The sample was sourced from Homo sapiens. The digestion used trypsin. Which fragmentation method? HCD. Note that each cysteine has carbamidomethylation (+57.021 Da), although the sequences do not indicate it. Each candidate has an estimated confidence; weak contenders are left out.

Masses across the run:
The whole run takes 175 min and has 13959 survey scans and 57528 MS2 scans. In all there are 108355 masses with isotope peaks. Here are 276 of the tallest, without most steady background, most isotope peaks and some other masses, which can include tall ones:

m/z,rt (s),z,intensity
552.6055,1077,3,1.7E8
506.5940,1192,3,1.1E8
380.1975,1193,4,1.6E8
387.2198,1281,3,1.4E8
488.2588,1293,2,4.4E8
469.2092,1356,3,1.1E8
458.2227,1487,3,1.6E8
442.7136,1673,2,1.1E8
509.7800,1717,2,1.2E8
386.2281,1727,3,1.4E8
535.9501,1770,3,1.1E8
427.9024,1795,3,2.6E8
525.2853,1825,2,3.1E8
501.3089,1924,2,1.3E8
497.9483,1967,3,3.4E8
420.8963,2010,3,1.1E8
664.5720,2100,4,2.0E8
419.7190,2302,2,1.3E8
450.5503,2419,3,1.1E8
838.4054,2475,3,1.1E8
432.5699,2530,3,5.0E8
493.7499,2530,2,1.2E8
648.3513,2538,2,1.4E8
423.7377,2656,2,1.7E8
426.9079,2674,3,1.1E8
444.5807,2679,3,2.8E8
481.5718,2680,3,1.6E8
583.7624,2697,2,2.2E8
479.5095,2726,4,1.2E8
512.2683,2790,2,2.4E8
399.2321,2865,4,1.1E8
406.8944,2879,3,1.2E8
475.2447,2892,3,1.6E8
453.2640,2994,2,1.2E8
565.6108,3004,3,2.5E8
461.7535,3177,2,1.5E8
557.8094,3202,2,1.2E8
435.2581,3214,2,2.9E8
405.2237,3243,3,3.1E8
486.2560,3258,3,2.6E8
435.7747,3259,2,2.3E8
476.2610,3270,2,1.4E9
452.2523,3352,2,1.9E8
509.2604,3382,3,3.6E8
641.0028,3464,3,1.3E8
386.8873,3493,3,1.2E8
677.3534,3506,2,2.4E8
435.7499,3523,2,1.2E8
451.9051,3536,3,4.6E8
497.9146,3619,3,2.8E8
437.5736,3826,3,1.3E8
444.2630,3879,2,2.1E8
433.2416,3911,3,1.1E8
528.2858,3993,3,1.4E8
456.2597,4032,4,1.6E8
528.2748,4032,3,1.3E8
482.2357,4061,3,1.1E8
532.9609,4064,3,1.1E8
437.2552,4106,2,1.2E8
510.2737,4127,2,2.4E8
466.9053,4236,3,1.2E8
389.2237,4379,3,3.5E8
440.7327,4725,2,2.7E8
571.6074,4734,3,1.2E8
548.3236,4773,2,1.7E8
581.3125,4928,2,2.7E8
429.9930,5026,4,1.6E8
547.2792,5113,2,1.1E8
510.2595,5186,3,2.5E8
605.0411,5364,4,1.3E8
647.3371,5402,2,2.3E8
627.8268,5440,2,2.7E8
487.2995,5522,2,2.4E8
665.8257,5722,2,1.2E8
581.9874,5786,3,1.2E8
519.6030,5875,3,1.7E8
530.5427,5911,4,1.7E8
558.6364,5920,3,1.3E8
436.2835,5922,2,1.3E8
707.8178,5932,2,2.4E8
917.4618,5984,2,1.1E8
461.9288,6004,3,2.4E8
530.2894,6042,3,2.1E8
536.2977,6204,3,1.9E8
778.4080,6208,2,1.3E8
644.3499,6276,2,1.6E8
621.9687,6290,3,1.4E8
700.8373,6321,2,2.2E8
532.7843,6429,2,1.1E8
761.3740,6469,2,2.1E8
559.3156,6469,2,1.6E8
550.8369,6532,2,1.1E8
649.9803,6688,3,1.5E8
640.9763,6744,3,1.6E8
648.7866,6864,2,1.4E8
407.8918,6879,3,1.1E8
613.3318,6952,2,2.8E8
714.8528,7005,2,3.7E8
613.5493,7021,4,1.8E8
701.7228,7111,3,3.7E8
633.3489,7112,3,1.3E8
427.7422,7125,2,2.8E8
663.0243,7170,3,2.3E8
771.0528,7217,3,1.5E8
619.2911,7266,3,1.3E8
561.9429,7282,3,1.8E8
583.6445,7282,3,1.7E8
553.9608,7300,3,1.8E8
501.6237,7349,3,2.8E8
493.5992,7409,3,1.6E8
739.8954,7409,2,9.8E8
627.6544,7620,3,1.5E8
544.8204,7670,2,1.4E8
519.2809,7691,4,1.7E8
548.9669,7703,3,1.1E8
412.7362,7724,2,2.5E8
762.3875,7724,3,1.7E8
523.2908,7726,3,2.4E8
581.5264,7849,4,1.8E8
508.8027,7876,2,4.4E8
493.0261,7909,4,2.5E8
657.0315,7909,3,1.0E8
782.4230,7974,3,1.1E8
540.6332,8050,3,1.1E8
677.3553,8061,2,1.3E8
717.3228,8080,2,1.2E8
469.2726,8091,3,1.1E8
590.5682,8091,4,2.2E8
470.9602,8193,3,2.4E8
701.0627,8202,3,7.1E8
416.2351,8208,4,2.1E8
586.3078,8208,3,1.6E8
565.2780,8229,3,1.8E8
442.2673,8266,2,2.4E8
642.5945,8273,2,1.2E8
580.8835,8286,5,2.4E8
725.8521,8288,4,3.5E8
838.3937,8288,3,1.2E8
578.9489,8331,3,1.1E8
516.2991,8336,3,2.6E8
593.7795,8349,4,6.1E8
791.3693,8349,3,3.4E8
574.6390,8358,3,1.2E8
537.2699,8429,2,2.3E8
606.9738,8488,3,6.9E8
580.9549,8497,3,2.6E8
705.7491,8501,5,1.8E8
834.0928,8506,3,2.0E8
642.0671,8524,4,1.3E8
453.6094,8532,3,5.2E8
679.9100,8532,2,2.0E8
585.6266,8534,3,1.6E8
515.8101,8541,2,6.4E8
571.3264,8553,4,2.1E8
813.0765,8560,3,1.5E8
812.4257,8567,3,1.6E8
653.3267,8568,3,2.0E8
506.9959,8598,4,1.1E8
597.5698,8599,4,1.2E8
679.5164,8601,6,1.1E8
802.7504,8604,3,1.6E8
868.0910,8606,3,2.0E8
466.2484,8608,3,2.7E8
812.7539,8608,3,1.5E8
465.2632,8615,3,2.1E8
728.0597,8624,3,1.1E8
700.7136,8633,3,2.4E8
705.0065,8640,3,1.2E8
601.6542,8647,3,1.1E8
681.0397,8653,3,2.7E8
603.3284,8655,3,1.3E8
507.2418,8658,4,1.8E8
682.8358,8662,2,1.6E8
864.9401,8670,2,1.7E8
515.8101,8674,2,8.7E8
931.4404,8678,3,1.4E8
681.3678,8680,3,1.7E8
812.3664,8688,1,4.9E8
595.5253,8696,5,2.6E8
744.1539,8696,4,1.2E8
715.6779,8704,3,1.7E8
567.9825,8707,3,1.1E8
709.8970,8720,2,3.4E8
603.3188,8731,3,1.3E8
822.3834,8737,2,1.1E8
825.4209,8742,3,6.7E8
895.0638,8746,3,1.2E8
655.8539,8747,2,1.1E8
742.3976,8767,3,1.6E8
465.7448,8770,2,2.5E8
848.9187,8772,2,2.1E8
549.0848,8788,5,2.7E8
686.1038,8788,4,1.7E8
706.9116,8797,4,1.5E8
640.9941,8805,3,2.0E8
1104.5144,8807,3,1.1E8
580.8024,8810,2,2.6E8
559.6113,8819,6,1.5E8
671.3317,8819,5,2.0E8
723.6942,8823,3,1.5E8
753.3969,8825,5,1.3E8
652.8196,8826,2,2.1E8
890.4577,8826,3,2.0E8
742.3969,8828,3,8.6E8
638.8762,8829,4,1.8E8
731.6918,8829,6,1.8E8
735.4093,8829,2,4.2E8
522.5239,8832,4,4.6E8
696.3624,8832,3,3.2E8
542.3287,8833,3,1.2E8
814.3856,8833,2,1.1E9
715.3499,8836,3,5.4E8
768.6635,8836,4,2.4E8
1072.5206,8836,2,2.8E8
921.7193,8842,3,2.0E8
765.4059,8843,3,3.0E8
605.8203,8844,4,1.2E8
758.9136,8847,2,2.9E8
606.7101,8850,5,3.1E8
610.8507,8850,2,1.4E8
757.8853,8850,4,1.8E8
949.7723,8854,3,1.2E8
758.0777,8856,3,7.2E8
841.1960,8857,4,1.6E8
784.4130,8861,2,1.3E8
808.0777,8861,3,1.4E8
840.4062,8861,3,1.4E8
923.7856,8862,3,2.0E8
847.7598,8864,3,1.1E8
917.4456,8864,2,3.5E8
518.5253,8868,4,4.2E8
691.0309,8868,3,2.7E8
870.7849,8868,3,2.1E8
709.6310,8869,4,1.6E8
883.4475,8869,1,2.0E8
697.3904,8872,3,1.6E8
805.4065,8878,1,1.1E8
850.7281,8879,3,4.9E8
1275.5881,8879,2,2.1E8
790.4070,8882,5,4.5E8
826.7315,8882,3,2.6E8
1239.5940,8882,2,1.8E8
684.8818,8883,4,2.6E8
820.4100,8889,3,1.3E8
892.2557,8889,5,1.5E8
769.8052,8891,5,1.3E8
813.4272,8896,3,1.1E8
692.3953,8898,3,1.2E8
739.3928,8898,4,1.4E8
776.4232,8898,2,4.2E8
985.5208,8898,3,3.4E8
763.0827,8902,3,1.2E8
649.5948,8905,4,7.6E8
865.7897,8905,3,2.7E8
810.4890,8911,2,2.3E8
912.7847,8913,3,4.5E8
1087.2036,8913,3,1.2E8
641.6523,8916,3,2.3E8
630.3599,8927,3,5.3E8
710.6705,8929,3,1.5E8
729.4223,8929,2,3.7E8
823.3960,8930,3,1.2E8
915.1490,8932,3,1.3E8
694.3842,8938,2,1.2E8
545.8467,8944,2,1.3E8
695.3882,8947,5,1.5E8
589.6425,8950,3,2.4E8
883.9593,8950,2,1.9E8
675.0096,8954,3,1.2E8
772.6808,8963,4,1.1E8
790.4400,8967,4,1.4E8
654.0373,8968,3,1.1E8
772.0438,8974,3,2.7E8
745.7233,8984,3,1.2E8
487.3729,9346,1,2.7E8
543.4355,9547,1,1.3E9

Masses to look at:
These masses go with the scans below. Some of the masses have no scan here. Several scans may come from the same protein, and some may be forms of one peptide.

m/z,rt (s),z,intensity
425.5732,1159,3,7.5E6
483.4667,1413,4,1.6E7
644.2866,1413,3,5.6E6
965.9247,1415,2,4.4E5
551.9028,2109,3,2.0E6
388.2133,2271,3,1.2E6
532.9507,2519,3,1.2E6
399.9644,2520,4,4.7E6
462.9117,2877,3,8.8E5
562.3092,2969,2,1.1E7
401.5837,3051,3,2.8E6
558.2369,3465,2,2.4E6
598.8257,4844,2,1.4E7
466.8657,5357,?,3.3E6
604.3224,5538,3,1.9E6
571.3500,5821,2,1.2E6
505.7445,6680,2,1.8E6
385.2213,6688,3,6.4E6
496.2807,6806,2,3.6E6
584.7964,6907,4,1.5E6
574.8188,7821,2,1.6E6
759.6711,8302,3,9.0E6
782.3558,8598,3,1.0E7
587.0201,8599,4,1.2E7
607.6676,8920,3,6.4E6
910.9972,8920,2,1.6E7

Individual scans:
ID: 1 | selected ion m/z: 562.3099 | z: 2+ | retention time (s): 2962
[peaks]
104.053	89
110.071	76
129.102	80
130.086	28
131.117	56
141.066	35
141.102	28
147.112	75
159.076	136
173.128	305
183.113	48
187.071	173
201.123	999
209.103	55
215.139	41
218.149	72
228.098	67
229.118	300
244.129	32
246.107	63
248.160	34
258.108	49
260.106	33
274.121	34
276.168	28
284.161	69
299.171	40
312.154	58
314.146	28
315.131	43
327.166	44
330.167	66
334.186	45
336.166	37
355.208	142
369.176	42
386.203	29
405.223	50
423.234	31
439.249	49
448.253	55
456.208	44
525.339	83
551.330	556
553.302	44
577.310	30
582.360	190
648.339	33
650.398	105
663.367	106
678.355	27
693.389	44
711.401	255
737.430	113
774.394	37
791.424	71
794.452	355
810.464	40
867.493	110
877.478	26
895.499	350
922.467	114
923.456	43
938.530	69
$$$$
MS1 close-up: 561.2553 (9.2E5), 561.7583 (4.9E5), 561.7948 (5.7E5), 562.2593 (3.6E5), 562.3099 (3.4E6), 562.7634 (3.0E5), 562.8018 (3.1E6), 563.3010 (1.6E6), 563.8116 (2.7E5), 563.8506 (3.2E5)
Fragment assignments: imm(H) (110.071), y1-H2O (129.102), y1-NH3 (130.086), internal TG-H2O (141.066), y1 (147.112), internal TG (159.076), a2 (201.123), internal HA (209.103), internal LT (215.139), y2 (218.149), internal TGS-H2O (228.098), b2 (229.118), internal GSV (244.129), internal TGS (246.107), y5 2+ (276.168), internal SVP (284.161), b3-H2O (312.154), b3 (330.167), internal PVH (334.186), y3 (355.208), b4-H2O (369.176), internal PVHA (405.223), y9-H2O 2+ (439.249), y9 2+ (448.253), b5-H2O (456.208), y5 (551.330), precursor-H2O 2+ (553.302), y6 (650.398), y7 (737.430), y8 (794.452), y9 (895.499)
First choice: DLTGSVPVHAK - firm, 99%

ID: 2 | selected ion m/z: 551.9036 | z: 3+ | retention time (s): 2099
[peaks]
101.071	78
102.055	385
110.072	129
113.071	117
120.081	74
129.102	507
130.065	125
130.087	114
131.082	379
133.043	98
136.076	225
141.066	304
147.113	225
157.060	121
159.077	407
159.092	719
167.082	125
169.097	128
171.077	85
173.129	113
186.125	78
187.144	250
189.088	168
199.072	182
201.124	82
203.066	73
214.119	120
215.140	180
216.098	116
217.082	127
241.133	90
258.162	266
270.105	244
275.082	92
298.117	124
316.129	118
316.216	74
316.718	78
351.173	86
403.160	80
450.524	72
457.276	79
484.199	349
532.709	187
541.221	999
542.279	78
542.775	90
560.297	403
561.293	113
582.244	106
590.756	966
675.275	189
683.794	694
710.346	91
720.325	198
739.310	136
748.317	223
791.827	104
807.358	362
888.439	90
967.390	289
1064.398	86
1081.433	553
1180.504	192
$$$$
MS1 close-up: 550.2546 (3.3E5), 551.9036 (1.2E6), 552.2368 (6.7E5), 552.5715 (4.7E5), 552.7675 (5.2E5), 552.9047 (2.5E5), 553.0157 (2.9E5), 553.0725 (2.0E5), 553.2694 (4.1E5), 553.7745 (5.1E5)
Fragment assignments: imm(E) (102.055), y1-H2O (129.102), y1-NH3 (130.087), a2 (131.082), imm(C(cam)) (133.043), b2-H2O (141.066), y1 (147.113), b2 (159.077), imm(W) (159.092), internal VN-CO (186.125), internal SE-CO (189.088), internal SE-H2O (199.072), internal VN (214.119), internal SE (217.082), b3-H2O (270.105), internal NC (275.082), internal EW-H2O (298.117), internal EW (316.129), internal SEW (403.160), y7 2+ (484.199), y8-NH3 2+ (532.709), y8 2+ (541.221), y4 (560.297), y9-NH3 2+ (582.244), y9 2+ (590.756), y10-NH3 2+ (675.275), y10 2+ (683.794), y5 (720.325), y11-H2O 2+ (739.310), y11 2+ (748.317), y12 2+ (791.827), y6 (807.358), y7 (967.390), y8-NH3 (1064.398), y8 (1081.433), y9 (1180.504)
First choice: ASEWVNCSCPRCK - firm, 99%

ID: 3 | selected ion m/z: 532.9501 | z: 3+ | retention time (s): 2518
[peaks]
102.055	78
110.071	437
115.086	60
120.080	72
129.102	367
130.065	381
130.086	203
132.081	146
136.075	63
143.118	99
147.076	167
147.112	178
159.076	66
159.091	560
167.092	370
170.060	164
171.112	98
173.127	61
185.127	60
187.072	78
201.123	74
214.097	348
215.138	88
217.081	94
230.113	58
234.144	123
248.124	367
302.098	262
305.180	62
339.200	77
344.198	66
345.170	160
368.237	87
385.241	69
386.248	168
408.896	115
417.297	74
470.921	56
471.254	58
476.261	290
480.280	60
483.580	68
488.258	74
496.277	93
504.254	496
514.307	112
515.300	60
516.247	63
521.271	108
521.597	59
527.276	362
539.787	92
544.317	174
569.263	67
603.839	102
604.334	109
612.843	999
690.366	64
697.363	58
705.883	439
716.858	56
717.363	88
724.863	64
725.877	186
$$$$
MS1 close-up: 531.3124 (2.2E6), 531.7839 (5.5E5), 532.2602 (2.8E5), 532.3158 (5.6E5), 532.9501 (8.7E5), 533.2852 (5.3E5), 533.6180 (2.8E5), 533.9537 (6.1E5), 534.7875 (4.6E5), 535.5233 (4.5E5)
Fragment assignments: imm(E) (102.055), imm(H) (110.071), y1-H2O (129.102), y1-NH3 (130.086), y1 (147.112), internal AS (159.076), imm(W) (159.091), y2 (234.144), y3 (305.180), a2 (345.170), y10 3+ (408.896), y11 3+ (470.921), y11 3+ M+1 (471.254), y8 2+ (480.280), precursor-NH3 3+ (527.276), y9 2+ (544.317), y10-H2O 2+ (603.839), y10-NH3 2+ (604.334), y10 2+ (612.843), y6 (690.366), y11-NH3 2+ (697.363), y11 2+ (705.883), b11-H2O 2+ (716.858), b11-NH3 2+ (717.363), b11 2+ (725.877)
First choice: WWHQRIKEQASK - firm, 99%

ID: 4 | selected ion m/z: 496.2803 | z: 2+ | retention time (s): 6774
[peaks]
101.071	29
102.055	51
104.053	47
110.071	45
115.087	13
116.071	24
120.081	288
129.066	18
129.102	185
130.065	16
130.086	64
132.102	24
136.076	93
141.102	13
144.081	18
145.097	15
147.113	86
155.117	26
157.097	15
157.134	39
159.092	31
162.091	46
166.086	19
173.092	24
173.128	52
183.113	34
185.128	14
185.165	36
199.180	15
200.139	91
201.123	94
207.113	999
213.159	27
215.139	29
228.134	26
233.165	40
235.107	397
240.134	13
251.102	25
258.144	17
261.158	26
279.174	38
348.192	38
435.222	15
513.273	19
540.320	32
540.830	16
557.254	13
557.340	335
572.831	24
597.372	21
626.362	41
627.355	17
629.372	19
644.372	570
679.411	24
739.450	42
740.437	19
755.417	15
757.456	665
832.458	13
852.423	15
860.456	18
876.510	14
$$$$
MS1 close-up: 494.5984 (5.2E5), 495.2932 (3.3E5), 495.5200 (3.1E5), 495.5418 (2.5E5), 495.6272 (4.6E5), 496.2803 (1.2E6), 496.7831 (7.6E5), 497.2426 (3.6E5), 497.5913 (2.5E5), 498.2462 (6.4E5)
Fragment assignments: imm(F) (120.081), y1 (132.102), internal TA-CO (145.097), internal TA (173.092), internal LS-CO (173.128), internal LS-H2O (183.113), y2-H2O (185.128), internal LS (201.123), a2 (207.113), internal FL-CO (233.165), b2 (235.107), internal FL (261.158), y5 2+ (279.174), b3 (348.192), b4 (435.222), y5 (557.340), y6-H2O (626.362), y6 (644.372), y7-H2O (739.450), y7 (757.456), b8 (860.456)
First choice: SFLSPRTAL - good, 95%

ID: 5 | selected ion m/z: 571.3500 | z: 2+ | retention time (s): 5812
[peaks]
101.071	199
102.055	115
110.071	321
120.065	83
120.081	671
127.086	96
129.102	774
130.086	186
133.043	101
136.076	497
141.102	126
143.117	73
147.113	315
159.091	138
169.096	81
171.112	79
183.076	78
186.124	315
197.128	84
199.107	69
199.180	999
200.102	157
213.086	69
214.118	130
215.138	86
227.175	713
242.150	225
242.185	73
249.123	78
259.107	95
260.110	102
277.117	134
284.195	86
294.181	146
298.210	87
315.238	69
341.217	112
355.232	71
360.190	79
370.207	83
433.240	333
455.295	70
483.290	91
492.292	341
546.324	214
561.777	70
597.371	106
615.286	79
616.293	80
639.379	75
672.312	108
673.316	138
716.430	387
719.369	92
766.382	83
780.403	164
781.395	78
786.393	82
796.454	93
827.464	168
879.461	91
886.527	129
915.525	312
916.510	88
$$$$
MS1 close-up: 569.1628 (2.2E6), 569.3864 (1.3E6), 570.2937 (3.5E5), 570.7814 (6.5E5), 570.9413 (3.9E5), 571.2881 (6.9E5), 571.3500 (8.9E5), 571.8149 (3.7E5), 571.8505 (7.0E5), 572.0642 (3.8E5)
Fragment assignments: imm(Q) (101.071), y1-H2O (102.055), y1 (120.065), a2 (199.180), b2 (227.175), internal GLI (284.195), b3 (298.210), internal LAQG (370.207), y4 (433.240), a5 (455.295), b5 (483.290), y5 (546.324), y7 (716.430), y8-NH3 (827.464), y9 (915.525)
First choice: LLAQGLIKGQT - firm, 99%

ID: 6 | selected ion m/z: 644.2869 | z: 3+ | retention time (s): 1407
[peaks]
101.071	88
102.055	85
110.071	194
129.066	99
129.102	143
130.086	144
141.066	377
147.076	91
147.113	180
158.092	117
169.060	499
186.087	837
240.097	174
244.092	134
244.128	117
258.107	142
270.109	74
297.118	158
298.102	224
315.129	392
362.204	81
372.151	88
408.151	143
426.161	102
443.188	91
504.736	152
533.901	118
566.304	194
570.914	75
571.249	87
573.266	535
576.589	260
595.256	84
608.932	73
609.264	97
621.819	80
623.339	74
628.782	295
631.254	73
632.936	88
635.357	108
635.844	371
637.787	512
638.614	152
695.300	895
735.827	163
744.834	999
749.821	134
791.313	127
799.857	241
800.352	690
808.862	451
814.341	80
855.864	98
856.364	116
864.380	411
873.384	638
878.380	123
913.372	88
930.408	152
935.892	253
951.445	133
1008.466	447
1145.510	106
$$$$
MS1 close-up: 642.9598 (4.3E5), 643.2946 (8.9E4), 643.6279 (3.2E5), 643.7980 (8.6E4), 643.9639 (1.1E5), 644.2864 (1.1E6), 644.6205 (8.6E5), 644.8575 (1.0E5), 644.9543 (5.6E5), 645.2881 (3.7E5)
Fragment assignments: imm(Q) (101.071), imm(E) (102.055), imm(H) (110.071), internal GA (129.066), y1-H2O (129.102), y1-NH3 (130.086), y1 (147.113), a2 (158.092), b2-NH3 (169.060), b2 (186.087), internal EQ-H2O (240.097), internal NE (244.092), internal EQ (258.107), b3-H2O (297.118), b3-NH3 (298.102), b3 (315.129), y4 (362.204), internal NEQ (372.151), b4-NH3 (426.161), b4 (443.188), y9 2+ (504.736), y10 2+ (573.266), y11-H2O 2+ (628.782), y11 2+ (637.787), precursor-NH3 3+ (638.614), y12 2+ (695.300), y13-H2O 2+ (735.827), y13 2+ (744.834), y14-H2O 2+ (799.857), y14-NH3 2+ (800.352), y14 2+ (808.862), y15-H2O 2+ (864.380), y15 2+ (873.384), y16 2+ (930.408), y8 (951.445), y9 (1008.466)
First choice: ANEQVDEHGCSWRSGAK - firm, 99%

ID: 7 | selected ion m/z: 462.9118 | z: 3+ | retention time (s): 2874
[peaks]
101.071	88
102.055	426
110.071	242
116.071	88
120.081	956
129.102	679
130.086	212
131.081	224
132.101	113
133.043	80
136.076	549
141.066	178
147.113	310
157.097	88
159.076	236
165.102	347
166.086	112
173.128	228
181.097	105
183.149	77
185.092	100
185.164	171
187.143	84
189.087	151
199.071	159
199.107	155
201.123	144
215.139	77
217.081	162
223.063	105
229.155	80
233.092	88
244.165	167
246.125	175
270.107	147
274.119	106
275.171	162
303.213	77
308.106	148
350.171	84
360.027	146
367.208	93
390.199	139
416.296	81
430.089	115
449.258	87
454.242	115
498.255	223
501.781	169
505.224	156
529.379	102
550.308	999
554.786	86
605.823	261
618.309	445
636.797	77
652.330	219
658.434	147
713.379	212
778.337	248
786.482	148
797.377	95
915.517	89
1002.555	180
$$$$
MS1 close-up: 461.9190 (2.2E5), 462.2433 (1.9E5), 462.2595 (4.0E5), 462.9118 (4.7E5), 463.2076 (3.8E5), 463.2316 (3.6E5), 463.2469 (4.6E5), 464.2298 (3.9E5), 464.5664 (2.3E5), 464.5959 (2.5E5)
Fragment assignments: imm(Q) (101.071), imm(E) (102.055), y1-H2O (129.102), y1-NH3 (130.086), a2 (131.081), b2-H2O (141.066), y1 (147.113), b2 (159.076), b3-H2O (270.107), y2 (303.213), y9 3+ (367.208), y3 (416.296), y7-H2O 2+ (449.258), y8 2+ (501.781), y4 (529.379), y9 2+ (550.308), y10-H2O 2+ (605.823), y6 (786.482), y7 (915.517), y8 (1002.555)
First choice: ASEPSEQELLRK - firm, 99%

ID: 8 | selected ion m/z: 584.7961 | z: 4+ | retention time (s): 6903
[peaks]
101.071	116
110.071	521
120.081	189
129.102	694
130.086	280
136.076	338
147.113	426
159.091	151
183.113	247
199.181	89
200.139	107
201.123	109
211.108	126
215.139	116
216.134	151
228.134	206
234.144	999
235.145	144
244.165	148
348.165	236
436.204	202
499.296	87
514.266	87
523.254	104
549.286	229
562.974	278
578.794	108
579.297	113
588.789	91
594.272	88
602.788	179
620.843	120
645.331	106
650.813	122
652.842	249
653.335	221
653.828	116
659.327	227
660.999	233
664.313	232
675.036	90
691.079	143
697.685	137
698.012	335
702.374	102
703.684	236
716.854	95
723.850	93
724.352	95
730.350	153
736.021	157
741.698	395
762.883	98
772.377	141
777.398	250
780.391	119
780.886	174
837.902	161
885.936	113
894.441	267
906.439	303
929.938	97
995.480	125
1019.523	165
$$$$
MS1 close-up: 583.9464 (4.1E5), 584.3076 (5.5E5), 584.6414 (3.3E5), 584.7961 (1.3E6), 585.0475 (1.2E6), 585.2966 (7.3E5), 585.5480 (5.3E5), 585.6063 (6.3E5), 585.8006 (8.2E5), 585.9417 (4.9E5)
Fragment assignments: imm(Q) (101.071), imm(H) (110.071), y1-H2O (129.102), y1-NH3 (130.086), y1 (147.113), internal IS-H2O (183.113), a2 (200.139), internal IS (201.123), b2-NH3 (211.108), y2-H2O (216.134), b2 (228.134), y2 (234.144), y4 (436.204), b5 (514.266), y5 (549.286), y10 2+ (578.794), y10 2+ M+1 (579.297), b11-NH3 2+ (650.813), b11 2+ (659.327), y17 3+ (660.999), y6 (664.313), y18 3+ (703.684), y19 3+ (741.698), y7 (777.398), b13 2+ (780.391), b13 2+ M+1 (780.886), b15-NH3 2+ (885.936), b15 2+ (894.441), y8 (906.439), y9 (1019.523)
First choice: LNQGTERHLMHLELDISDSK - firm, 99%

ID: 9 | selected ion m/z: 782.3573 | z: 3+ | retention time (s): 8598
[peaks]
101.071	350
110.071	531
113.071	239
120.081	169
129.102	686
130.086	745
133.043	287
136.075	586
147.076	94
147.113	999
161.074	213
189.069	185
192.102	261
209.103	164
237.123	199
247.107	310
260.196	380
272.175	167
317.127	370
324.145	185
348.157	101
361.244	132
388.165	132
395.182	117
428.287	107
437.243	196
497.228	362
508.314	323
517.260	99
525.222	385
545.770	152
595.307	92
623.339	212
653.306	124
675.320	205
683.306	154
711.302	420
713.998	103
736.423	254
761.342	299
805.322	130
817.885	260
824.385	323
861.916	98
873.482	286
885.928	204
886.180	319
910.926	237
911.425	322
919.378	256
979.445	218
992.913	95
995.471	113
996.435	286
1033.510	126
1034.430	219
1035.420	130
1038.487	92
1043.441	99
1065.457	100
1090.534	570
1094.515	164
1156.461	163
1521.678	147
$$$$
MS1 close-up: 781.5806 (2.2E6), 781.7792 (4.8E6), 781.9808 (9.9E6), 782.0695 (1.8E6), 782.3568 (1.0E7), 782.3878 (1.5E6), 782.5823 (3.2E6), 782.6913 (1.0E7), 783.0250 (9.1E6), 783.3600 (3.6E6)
Fragment assignments: imm(Q) (101.071), imm(H) (110.071), imm(F) (120.081), y1-H2O (129.102), y1-NH3 (130.086), imm(C(cam)) (133.043), y1 (147.113), a2 (161.074), b2 (189.069), internal AH (209.103), y2 (260.196), b3 (317.127), internal HW (324.145), y3 (361.244), b4 (388.165), internal AHW (395.182), y7 2+ (437.243), a5 (497.228), y4 (508.314), y8 2+ (517.260), b5 (525.222), y9 2+ (545.770), y10 2+ (595.307), y5 (623.339), y11 2+ (675.320), a6 (683.306), b6 (711.302), y6 (736.423), y13 2+ (761.342), b14 2+ (805.322), y14 2+ (817.885), b7 (824.385), y7 (873.482), y15 2+ (910.926), y15 2+ M+1 (911.425), b16 2+ (919.378), b17 2+ (992.913), b9 (996.435), y8 (1033.510), b18-H2O 2+ (1034.430), b18 2+ (1043.441), y9 (1090.534), b10 (1156.461), y13 (1521.678)
First choice: GMQAHWIGDCVGCHLDFTLK - firm, 99%

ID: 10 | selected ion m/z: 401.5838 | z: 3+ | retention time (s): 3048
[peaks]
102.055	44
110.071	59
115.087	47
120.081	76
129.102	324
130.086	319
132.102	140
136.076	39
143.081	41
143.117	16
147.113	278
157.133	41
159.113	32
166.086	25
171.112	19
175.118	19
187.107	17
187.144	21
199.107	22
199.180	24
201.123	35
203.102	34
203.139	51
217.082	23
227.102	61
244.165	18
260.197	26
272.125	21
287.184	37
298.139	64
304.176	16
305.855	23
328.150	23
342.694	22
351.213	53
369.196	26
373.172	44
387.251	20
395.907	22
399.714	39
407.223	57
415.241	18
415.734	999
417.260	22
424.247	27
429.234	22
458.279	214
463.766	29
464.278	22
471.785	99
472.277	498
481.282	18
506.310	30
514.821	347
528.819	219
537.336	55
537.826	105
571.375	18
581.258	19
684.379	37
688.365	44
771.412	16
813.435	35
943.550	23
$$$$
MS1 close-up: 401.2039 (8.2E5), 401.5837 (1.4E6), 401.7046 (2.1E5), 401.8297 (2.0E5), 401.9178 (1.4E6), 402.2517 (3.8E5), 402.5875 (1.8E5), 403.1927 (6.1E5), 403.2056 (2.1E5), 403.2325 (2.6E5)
Fragment assignments: imm(E) (102.055), imm(F) (120.081), y1-H2O (129.102), y1-NH3 (130.086), y1 (147.113), y3 2+ (187.144), y2 (260.197), b4 2+ (287.184), b2 (304.176), b5 2+ (351.213), precursor-NH3 3+ (395.907), b6-NH3 2+ (407.223), b6 2+ (415.734), b3 (417.260), b7-NH3 2+ (463.766), b7 2+ (472.277), y8-H2O 2+ (514.821), b8 2+ (528.819), b6-NH3 (813.435), b7 (943.550)
First choice: RFIRQEIIK - firm, 99%

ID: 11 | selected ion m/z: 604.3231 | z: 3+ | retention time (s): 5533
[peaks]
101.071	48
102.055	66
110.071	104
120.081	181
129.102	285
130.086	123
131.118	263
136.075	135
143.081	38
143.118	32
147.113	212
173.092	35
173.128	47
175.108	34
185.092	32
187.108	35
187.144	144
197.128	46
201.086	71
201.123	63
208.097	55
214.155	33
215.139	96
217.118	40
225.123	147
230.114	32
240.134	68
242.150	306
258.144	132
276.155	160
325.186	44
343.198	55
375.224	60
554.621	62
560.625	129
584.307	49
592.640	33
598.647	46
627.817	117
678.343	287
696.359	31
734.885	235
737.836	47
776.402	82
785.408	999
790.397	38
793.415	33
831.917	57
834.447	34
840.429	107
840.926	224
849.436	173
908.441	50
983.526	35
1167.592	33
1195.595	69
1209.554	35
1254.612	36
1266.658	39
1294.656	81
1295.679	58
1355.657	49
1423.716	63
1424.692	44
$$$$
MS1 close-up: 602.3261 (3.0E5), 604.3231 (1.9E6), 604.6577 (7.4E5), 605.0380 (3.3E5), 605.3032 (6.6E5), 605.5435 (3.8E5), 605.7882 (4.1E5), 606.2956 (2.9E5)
Fragment assignments: imm(Q) (101.071), imm(E) (102.055), imm(F) (120.081), y1-H2O (129.102), y1-NH3 (130.086), y1 (147.113), internal SV (187.108), internal TL-CO (187.144), internal TL-H2O (197.128), a2 (214.155), internal TL (215.139), b2-NH3 (225.123), internal QT (230.114), b2 (242.150), y2-H2O (258.144), y2 (276.155), b3-H2O (325.186), b3 (343.198), y3 (375.224), y10 2+ (584.307), precursor-NH3 3+ (598.647), y11 2+ (627.817), y12 2+ (678.343), y6 (696.359), y13 2+ (734.885), y14-H2O 2+ (776.402), y14 2+ (785.408), y15-H2O 2+ (840.429), y15-NH3 2+ (840.926), y15 2+ (849.436), y10 (1167.592)
First choice: IQTLTSSVRESSFVEK - firm, 99%

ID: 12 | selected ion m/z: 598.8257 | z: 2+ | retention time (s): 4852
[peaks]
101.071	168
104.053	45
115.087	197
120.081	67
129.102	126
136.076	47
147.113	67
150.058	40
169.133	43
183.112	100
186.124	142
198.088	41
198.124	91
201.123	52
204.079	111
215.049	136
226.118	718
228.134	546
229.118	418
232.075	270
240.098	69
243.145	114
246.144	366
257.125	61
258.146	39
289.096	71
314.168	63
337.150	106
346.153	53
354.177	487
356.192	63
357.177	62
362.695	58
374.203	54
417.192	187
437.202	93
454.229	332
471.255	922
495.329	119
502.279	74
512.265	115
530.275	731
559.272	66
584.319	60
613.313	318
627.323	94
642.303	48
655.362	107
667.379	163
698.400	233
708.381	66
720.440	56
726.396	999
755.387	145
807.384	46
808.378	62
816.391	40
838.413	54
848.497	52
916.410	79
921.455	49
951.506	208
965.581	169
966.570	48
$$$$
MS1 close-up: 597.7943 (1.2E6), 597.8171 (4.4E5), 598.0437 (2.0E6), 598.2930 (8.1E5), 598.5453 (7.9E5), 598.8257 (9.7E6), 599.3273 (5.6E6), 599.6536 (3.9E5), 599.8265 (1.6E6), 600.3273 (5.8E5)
Fragment assignments: imm(Q) (101.071), internal GK (186.124), internal PQ-CO (198.124), a2 (204.079), internal PQ (226.118), y2-H2O (228.134), y2-NH3 (229.118), b2 (232.075), y2 (246.144), b5-NH3 2+ (257.125), b3 (289.096), b6 2+ (314.168), internal CGK (346.153), internal PQQ (354.177), y3-H2O (356.192), y3-NH3 (357.177), y3 (374.203), b4 (417.192), y4-NH3 (454.229), y4 (471.255), a5 (502.279), b5-H2O (512.265), b5 (530.275), b6 (627.323), y6 (667.379), a7 (698.400), b7-H2O (708.381), b7 (726.396), b9 (951.506), y9 (965.581)
First choice: ACGKIPVPQQV - firm, 99%

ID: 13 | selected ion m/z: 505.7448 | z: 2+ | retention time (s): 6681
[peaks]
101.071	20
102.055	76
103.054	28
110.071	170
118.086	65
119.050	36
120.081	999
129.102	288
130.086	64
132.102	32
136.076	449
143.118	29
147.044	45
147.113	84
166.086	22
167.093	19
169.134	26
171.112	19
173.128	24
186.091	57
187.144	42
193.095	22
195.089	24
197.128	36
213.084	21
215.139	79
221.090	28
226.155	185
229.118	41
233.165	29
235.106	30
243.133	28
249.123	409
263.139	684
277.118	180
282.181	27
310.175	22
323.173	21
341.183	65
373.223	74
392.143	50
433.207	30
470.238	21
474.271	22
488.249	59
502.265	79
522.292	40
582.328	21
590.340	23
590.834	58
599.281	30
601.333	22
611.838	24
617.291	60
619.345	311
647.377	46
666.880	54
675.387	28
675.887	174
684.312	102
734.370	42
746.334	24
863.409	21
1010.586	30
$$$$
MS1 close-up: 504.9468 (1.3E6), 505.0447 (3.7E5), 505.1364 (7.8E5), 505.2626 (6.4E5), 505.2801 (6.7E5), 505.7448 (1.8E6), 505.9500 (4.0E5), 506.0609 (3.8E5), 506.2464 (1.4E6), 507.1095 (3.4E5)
Fragment assignments: imm(E) (102.055), y1 (118.086), imm(F) (120.081), y2-H2O (229.118), a2 (249.123), b2 (277.118), y5 2+ (310.175), internal DPK (341.183), internal PKF (373.223), b3 (392.143), internal DPKF (488.249), internal PKFE (502.265), y4 (522.292), b5-H2O (599.281), y5-H2O (601.333), b5 (617.291), y5 (619.345), y6 (734.370), y7 (863.409)
First choice: FEDPKFEV - firm, 99%

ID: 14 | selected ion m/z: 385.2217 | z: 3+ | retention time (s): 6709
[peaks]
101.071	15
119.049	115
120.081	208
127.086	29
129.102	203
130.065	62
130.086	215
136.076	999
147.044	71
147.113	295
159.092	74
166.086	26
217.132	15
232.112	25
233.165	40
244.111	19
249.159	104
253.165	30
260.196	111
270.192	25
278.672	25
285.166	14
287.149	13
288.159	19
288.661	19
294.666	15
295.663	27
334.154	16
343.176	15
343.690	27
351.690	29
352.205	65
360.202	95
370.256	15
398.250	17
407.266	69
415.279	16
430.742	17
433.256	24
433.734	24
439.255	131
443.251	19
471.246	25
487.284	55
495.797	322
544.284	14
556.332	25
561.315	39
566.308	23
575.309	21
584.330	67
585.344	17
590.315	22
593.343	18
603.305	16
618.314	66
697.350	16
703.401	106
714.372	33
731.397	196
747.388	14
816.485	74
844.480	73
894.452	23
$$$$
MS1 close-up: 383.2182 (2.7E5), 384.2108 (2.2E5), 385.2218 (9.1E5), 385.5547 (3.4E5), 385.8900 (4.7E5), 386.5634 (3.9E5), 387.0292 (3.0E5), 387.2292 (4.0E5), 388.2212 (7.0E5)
Fragment assignments: imm(Q) (101.071), imm(F) (120.081), y1-H2O (129.102), y1-NH3 (130.086), imm(Y) (136.076), y1 (147.113), imm(W) (159.092), b3 2+ (217.132), a2 (249.159), y2 (260.196), internal LR (270.192), internal RQ (285.166), y4-NH3 2+ (288.661), internal WF (334.154), internal LRQ (398.250), y3 (407.266), y6-NH3 2+ (430.742), b3 (433.256), y6 2+ (439.255), internal RQW (471.246), y7-NH3 2+ (487.284), y7 2+ (495.797), b4-NH3 (544.284), b4 (561.315), internal LRQW (584.330), y4 (593.343), internal RQWF (618.314), b5 (747.388)
First choice: YLRQWFIK - firm, 99%

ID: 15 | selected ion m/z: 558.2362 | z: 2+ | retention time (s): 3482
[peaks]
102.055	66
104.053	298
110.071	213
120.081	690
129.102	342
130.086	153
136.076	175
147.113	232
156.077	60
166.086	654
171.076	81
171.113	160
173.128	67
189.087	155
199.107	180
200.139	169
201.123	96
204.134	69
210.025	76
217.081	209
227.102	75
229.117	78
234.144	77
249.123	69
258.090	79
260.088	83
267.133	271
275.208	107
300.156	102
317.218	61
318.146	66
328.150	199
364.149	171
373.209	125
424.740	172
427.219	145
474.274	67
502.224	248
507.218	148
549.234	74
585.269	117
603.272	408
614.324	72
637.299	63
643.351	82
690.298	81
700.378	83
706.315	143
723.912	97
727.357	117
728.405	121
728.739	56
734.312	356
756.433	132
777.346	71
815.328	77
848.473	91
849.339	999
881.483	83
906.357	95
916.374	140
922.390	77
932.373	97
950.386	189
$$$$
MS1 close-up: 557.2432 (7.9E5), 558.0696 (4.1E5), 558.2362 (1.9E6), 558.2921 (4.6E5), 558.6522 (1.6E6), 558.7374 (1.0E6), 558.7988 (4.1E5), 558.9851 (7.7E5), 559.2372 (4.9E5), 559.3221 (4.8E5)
Fragment assignments: imm(E) (102.055), imm(M) (104.053), imm(F) (120.081), y1 (166.086), internal TD-CO (189.087), internal TD (217.081), y2-H2O (249.123), y2 (267.133), y3-H2O (364.149), b4 (502.224), precursor-H2O 2+ (549.234), b5 (603.272), a6 (706.315), b6 (734.312), b7 (849.339), a8 (922.390), b8-H2O (932.373), b8 (950.386)
First choice: RETDTMDTF - firm, 99%

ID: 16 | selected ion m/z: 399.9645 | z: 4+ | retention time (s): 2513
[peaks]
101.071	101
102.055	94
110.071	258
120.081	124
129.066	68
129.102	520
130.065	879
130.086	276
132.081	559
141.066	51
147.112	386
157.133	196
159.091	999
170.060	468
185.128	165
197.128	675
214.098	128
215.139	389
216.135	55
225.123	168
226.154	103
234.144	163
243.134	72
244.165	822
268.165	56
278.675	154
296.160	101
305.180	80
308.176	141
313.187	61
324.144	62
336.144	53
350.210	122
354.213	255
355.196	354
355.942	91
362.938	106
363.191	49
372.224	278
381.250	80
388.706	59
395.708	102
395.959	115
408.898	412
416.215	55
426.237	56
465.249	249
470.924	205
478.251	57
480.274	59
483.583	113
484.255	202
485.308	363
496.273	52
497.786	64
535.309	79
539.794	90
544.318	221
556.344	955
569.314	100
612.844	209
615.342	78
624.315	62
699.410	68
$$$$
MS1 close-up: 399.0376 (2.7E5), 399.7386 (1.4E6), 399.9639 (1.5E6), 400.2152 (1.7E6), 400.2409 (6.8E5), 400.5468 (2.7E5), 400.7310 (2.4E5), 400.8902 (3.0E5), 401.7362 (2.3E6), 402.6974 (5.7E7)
The same neutral mass as scan 3, at another charge and at about the same time. The peaks in common include that scan's y1, y2, y3, y9 2+, y10 2+, y10 3+ and y11 3+.
Fragment assignments: imm(Q) (101.071), imm(E) (102.055), imm(H) (110.071), y1-H2O (129.102), y1-NH3 (130.086), y1 (147.112), imm(W) (159.091), y2-H2O (216.135), y2 (234.144), y3 (305.180), precursor-NH3 4+ (395.708), precursor-NH3 4+ M+1 (395.959), y10 3+ (408.898), y4-NH3 (416.215), y11 3+ (470.924), y9-H2O 2+ (535.309), y9 2+ (544.318), y10 2+ (612.844)
First choice: WWHQRIKEQASK - firm, 99%

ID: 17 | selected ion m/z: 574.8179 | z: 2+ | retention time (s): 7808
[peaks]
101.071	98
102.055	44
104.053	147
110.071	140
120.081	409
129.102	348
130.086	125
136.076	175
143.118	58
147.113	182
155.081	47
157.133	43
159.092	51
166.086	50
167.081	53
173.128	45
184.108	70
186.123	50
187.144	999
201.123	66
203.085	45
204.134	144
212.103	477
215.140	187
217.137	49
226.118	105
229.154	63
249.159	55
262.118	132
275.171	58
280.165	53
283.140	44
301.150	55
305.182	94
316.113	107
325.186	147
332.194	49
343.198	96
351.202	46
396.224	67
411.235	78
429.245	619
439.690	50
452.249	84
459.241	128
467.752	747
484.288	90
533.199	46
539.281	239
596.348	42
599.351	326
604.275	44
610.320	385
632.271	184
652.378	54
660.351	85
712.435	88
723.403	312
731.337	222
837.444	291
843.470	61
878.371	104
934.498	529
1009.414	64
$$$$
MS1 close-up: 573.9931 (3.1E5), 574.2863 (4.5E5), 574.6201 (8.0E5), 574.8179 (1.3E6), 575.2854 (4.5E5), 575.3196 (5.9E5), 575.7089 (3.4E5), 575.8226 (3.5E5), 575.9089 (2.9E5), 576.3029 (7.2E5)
Fragment assignments: imm(F) (120.081), y1-H2O (129.102), y1-NH3 (130.086), y1 (147.113), internal PN-CO (184.108), y2-H2O (186.123), a2 (187.144), y2 (204.134), internal PN (212.103), b2 (215.140), y3 (305.182), internal LPN (325.186), internal PNIA (396.224), y4 (452.249), y9-NH3 2+ (459.241), y9 2+ (467.752), y5 (539.281), y6 (610.320), y7 (723.403), y8 (837.444), y9 (934.498)
First choice: TLPNIASFTGK - firm, 99%

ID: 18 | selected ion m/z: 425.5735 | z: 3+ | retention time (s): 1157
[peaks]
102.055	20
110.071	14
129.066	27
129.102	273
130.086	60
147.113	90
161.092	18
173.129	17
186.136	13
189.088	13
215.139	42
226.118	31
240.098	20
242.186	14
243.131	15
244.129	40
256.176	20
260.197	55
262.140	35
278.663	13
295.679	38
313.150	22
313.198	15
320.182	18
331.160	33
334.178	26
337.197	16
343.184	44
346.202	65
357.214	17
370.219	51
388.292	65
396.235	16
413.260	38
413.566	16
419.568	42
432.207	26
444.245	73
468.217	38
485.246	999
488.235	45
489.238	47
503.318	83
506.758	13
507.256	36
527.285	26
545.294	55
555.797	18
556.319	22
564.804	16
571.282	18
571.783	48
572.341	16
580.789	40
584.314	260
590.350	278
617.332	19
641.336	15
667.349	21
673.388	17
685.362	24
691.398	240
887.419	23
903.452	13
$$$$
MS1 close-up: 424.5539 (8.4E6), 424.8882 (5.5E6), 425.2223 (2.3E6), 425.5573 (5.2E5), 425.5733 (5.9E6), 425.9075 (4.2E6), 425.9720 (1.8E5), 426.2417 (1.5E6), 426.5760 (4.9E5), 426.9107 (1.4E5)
Fragment assignments: y1-H2O (129.102), y1-NH3 (130.086), y1 (147.113), internal TS-CO (161.092), y3-NH3 2+ (186.136), internal TS (189.088), y2-H2O (242.186), internal DK (244.129), b2 (256.176), y2 (260.197), y5 2+ (295.679), internal SDK-H2O (313.150), b3 (313.198), internal SDK (331.160), b7-H2O 2+ (334.178), y6-H2O 2+ (337.197), b7 2+ (343.184), y6 2+ (346.202), internal DKL (357.214), b4 (370.219), y3 (388.292), precursor-H2O 3+ (419.568), internal TSDK (432.207), y8-H2O 2+ (444.245), b5-NH3 (468.217), b5 (485.246), y4 (503.318), b11-H2O 2+ (555.797), a6 (556.319), b11 2+ (564.804), y5-H2O (572.341), b6 (584.314), y5 (590.350), b7-H2O (667.349), y6-H2O (673.388), b7 (685.362), y6 (691.398), b9 (887.419)
First choice: RVGGDVTSDKLK - firm, 99%

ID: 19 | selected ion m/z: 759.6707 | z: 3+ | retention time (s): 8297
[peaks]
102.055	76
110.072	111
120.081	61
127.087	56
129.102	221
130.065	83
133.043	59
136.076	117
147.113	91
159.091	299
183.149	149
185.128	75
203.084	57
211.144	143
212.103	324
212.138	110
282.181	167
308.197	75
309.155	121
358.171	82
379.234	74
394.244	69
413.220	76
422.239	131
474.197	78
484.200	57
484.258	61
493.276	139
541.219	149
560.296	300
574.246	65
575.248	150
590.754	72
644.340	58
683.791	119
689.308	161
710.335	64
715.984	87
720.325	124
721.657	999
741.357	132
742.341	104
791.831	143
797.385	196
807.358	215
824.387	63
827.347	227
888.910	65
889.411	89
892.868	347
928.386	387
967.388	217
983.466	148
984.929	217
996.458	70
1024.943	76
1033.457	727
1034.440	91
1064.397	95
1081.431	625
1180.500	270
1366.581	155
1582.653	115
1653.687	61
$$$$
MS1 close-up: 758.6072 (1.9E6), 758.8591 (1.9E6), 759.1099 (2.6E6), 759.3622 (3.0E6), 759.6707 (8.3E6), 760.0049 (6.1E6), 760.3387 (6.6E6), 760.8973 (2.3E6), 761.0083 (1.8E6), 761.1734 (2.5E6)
Against scan 2, this peptide measures about 623.30 Da heavier. The peaks in common include scan 2's y7, y7 2+, y8, y8 2+, y9, y9 2+, y10 2+ and y12 2+.
Fragment assignments: imm(E) (102.055), y1-H2O (129.102), imm(C(cam)) (133.043), y1 (147.113), imm(W) (159.091), internal PL-CO (183.149), internal LA (185.128), internal AM (203.084), internal PL (211.144), b3 (212.103), internal PLA (282.181), internal PPL (308.197), b4 (309.155), internal PPLA (379.234), a5 (394.244), internal PLAM (413.220), b5 (422.239), internal ASEW (474.197), y7 2+ (484.200), internal PLAMA (484.258), b6 (493.276), y8 2+ (541.219), y4 (560.296), y9 2+ (590.754), y10 2+ (683.791), y17 3+ (689.308), y5 (720.325), y18 3+ (721.657), y12 2+ (791.831), y6 (807.358), y13 2+ (827.347), y14 2+ (892.868), y15 2+ (928.386), y7 (967.388), y16 2+ (984.929), y17-NH3 2+ (1024.943), y17 2+ (1033.457), y8-NH3 (1064.397), y8 (1081.431), y9 (1180.500), y10 (1366.581), y12 (1582.653), y13 (1653.687)
First choice: GGPPLAMASEWVNCSCPRCK - firm, 99%

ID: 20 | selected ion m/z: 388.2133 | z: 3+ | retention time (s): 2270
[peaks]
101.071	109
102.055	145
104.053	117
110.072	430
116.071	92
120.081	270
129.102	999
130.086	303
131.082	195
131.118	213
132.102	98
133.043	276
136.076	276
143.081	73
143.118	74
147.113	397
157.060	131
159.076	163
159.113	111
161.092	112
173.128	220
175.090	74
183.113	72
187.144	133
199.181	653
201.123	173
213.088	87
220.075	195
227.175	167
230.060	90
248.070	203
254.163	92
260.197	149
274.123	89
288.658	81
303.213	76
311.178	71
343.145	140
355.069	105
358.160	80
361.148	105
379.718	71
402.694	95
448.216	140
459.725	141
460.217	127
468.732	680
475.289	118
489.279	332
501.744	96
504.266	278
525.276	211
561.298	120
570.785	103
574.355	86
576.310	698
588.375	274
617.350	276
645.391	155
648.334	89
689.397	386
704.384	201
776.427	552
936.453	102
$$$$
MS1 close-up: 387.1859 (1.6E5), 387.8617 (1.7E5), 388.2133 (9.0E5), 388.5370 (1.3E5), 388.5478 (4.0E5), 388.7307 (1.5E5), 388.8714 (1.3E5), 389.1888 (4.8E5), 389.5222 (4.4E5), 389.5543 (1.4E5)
Fragment assignments: imm(E) (102.055), y1-H2O (129.102), y1-NH3 (130.086), imm(C(cam)) (133.043), y1 (147.113), a2 (199.181), b2 (227.175), y5 2+ (288.658), y2 (303.213), y8-H2O 2+ (459.725), y8-NH3 2+ (460.217), y8 2+ (468.732), y4 (489.279), y9 2+ (525.276), y5 (576.310), y6 (689.397), y7 (776.427), y8 (936.453)
First choice: LLCSLSGERK - firm, 99%

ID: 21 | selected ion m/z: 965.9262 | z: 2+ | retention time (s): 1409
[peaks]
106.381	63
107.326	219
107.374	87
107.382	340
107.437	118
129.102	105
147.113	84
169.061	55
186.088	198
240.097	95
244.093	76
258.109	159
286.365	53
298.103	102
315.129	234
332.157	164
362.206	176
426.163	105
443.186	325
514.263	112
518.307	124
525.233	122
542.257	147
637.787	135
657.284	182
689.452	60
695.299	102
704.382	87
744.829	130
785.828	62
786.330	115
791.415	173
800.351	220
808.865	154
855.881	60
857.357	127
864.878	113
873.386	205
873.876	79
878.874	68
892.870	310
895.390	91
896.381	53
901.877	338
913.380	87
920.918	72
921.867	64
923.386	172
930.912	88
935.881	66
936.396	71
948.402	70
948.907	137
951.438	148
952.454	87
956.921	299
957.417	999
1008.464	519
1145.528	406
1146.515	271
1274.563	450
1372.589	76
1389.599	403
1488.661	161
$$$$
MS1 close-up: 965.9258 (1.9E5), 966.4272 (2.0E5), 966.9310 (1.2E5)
Same neutral mass as scan 6, at another charge and at about the same time. Shared peaks include that scan's y4, y8, y9, y11 2+, y12 2+, y13 2+, y14 2+ and y15 2+.
Fragment assignments: y1-H2O (129.102), y1 (147.113), b2-NH3 (169.061), b2 (186.088), internal EQ-H2O (240.097), internal NE (244.093), internal EQ (258.109), b3-NH3 (298.103), b3 (315.129), y4 (362.206), b4-NH3 (426.163), b4 (443.186), a5 (514.263), y5 (518.307), b5-NH3 (525.233), b5 (542.257), y11 2+ (637.787), b6 (657.284), y12 2+ (695.299), y6 (704.382), y13 2+ (744.829), b7 (786.330), y7 (791.415), y14-NH3 2+ (800.351), y14 2+ (808.865), b15 2+ (857.357), y15-NH3 2+ (864.878), y15 2+ (873.386), b16 2+ (892.870), a8 (895.390), b8 (923.386), y8 (951.438), precursor-H2O 2+ (956.921), precursor-NH3 2+ (957.417), y9 (1008.464), y10 (1145.528), y11 (1274.563), y12-NH3 (1372.589), y12 (1389.599), y13 (1488.661)
First choice: ANEQVDEHGCSWRSGAK - firm, 99%

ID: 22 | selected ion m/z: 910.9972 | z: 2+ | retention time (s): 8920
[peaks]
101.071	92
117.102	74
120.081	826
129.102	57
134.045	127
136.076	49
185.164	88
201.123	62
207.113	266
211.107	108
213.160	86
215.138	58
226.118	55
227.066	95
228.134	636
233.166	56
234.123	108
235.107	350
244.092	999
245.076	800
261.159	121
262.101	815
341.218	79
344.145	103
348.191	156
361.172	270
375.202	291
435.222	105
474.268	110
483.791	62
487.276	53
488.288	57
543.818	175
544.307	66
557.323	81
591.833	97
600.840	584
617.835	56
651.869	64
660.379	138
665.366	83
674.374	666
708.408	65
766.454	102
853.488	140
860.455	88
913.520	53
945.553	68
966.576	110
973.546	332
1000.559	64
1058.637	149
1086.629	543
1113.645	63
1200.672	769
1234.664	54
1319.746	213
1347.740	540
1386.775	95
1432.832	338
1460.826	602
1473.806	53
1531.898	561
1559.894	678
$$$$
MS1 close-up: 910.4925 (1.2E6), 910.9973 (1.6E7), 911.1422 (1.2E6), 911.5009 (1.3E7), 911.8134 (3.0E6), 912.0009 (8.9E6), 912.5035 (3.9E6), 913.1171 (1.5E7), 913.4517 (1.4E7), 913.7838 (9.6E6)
Against scan 4, the neutral mass is about 829.43 Da heavier. The peaks in common include scan 4's b2, b3, b4 and b8. Moved by the same mass: that scan's y5 to 1386.775 (y12 here), y6 to 1473.806 (y13 here).
Fragment assignments: imm(Q) (101.071), imm(F) (120.081), y1 (134.045), internal LV-CO (185.164), internal LS (201.123), a2 (207.113), internal LV (213.160), internal IN (228.134), internal FL-CO (233.166), b2 (235.107), y2-H2O (244.092), y2-NH3 (245.076), internal FL (261.159), y2 (262.101), internal LIN (341.218), y3-NH3 (344.145), b3 (348.191), y3 (361.172), internal INF (375.202), b4 (435.222), internal NFLV (474.268), b9 2+ (487.276), internal LINF (488.288), b10 2+ (543.818), b11-H2O 2+ (591.833), b11 2+ (600.840), b12-H2O 2+ (665.366), b12 2+ (674.374), b8 (860.455), a9 (945.553), b9 (973.546), a10 (1058.637), b10 (1086.629), b11 (1200.672), a12 (1319.746), b12 (1347.740), y12 (1386.775), a13 (1432.832), b13 (1460.826), y13 (1473.806), a14 (1531.898), b14 (1559.894)
First choice: SFLSPRTALINFLVQD - firm, 99%

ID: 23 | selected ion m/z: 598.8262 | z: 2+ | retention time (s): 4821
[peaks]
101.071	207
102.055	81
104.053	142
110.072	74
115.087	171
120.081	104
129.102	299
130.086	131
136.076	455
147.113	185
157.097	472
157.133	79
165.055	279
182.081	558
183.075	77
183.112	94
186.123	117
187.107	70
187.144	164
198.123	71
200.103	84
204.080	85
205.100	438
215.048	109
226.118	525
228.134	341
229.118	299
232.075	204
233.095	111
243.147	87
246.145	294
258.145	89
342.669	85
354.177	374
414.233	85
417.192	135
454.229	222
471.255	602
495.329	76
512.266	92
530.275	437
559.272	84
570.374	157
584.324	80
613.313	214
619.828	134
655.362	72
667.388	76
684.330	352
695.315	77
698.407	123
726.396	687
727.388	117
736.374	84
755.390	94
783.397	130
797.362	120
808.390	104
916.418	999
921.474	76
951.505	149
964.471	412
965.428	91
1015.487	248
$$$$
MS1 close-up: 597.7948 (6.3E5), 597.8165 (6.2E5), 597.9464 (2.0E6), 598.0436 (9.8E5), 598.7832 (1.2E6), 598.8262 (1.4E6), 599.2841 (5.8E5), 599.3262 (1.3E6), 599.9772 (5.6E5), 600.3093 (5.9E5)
The same precursor as scan 12. Shared peaks include scan 12's b2, b4, b5, b7, b9, y2 and y4.
Fragment assignments: imm(Q) (101.071), a2 (204.080), y2-H2O (228.134), y2-NH3 (229.118), b2 (232.075), y2 (246.145), internal PQQ (354.177), b4 (417.192), y4-NH3 (454.229), y4 (471.255), b5-H2O (512.266), b5 (530.275), b7 (726.396), b9 (951.505)
First choice: ACGKIPVPQQV - firm, 99%

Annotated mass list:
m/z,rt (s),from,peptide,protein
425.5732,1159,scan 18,RVGGDVTSDKLK,LARS2
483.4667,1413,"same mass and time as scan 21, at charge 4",ANEQVDEHGCSWRSGAK,LARS2
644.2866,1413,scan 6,ANEQVDEHGCSWRSGAK,LARS2
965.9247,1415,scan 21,ANEQVDEHGCSWRSGAK,LARS2
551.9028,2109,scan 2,ASEWVNCSCPRCK,LARS2
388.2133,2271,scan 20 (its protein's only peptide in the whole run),LLCSLSGERK,C19orf12 (rests on one peptide)
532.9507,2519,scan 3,WWHQRIKEQASK,LARS2
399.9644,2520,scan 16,WWHQRIKEQASK,LARS2
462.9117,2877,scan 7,ASEPSEQELLRK,POR
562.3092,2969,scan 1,DLTGSVPVHAK,LARS2
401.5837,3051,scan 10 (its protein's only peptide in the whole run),RFIRQEIIK,COL16A1 (rests on one peptide)
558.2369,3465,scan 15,RETDTMDTF,LARS2
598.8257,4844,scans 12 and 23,ACGKIPVPQQV,LARS2
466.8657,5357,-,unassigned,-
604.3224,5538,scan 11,IQTLTSSVRESSFVEK,POR
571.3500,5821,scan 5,LLAQGLIKGQT,LARS2
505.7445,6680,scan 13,FEDPKFEV,ATP5PF
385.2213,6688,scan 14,YLRQWFIK,LARS2
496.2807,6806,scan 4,SFLSPRTAL,LARS2
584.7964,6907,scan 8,LNQGTERHLMHLELDISDSK,POR
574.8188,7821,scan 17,TLPNIASFTGK,LARS2
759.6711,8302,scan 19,GGPPLAMASEWVNCSCPRCK,LARS2
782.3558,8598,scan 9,GMQAHWIGDCVGCHLDFTLK,LARS2
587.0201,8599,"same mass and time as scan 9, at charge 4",GMQAHWIGDCVGCHLDFTLK,LARS2
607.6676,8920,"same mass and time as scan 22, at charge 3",SFLSPRTALINFLVQD,LARS2
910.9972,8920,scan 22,SFLSPRTALINFLVQD,LARS2

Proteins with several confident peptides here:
- Scans 1, 2, 3, 4, 5, 6, 9, 12, 14, 15, 16, 17, 18, 19, 21, 22 and 23: 14 peptides of Leucine--tRNA ligase, mitochondrial (LARS2, Q15031). These scans cover residues 62-73, 216-232, 237-244, 267-286, 434-445, 480-510, 515-523, 593-603, 618-628, 849-859 and 888-903 of its 903 residues.
- Scans 7, 8 and 11: 3 peptides of NADPH--cytochrome P450 reductase (POR, P16435). These scans cover residues 57-72, 292-311 and 393-404 of its 677 residues.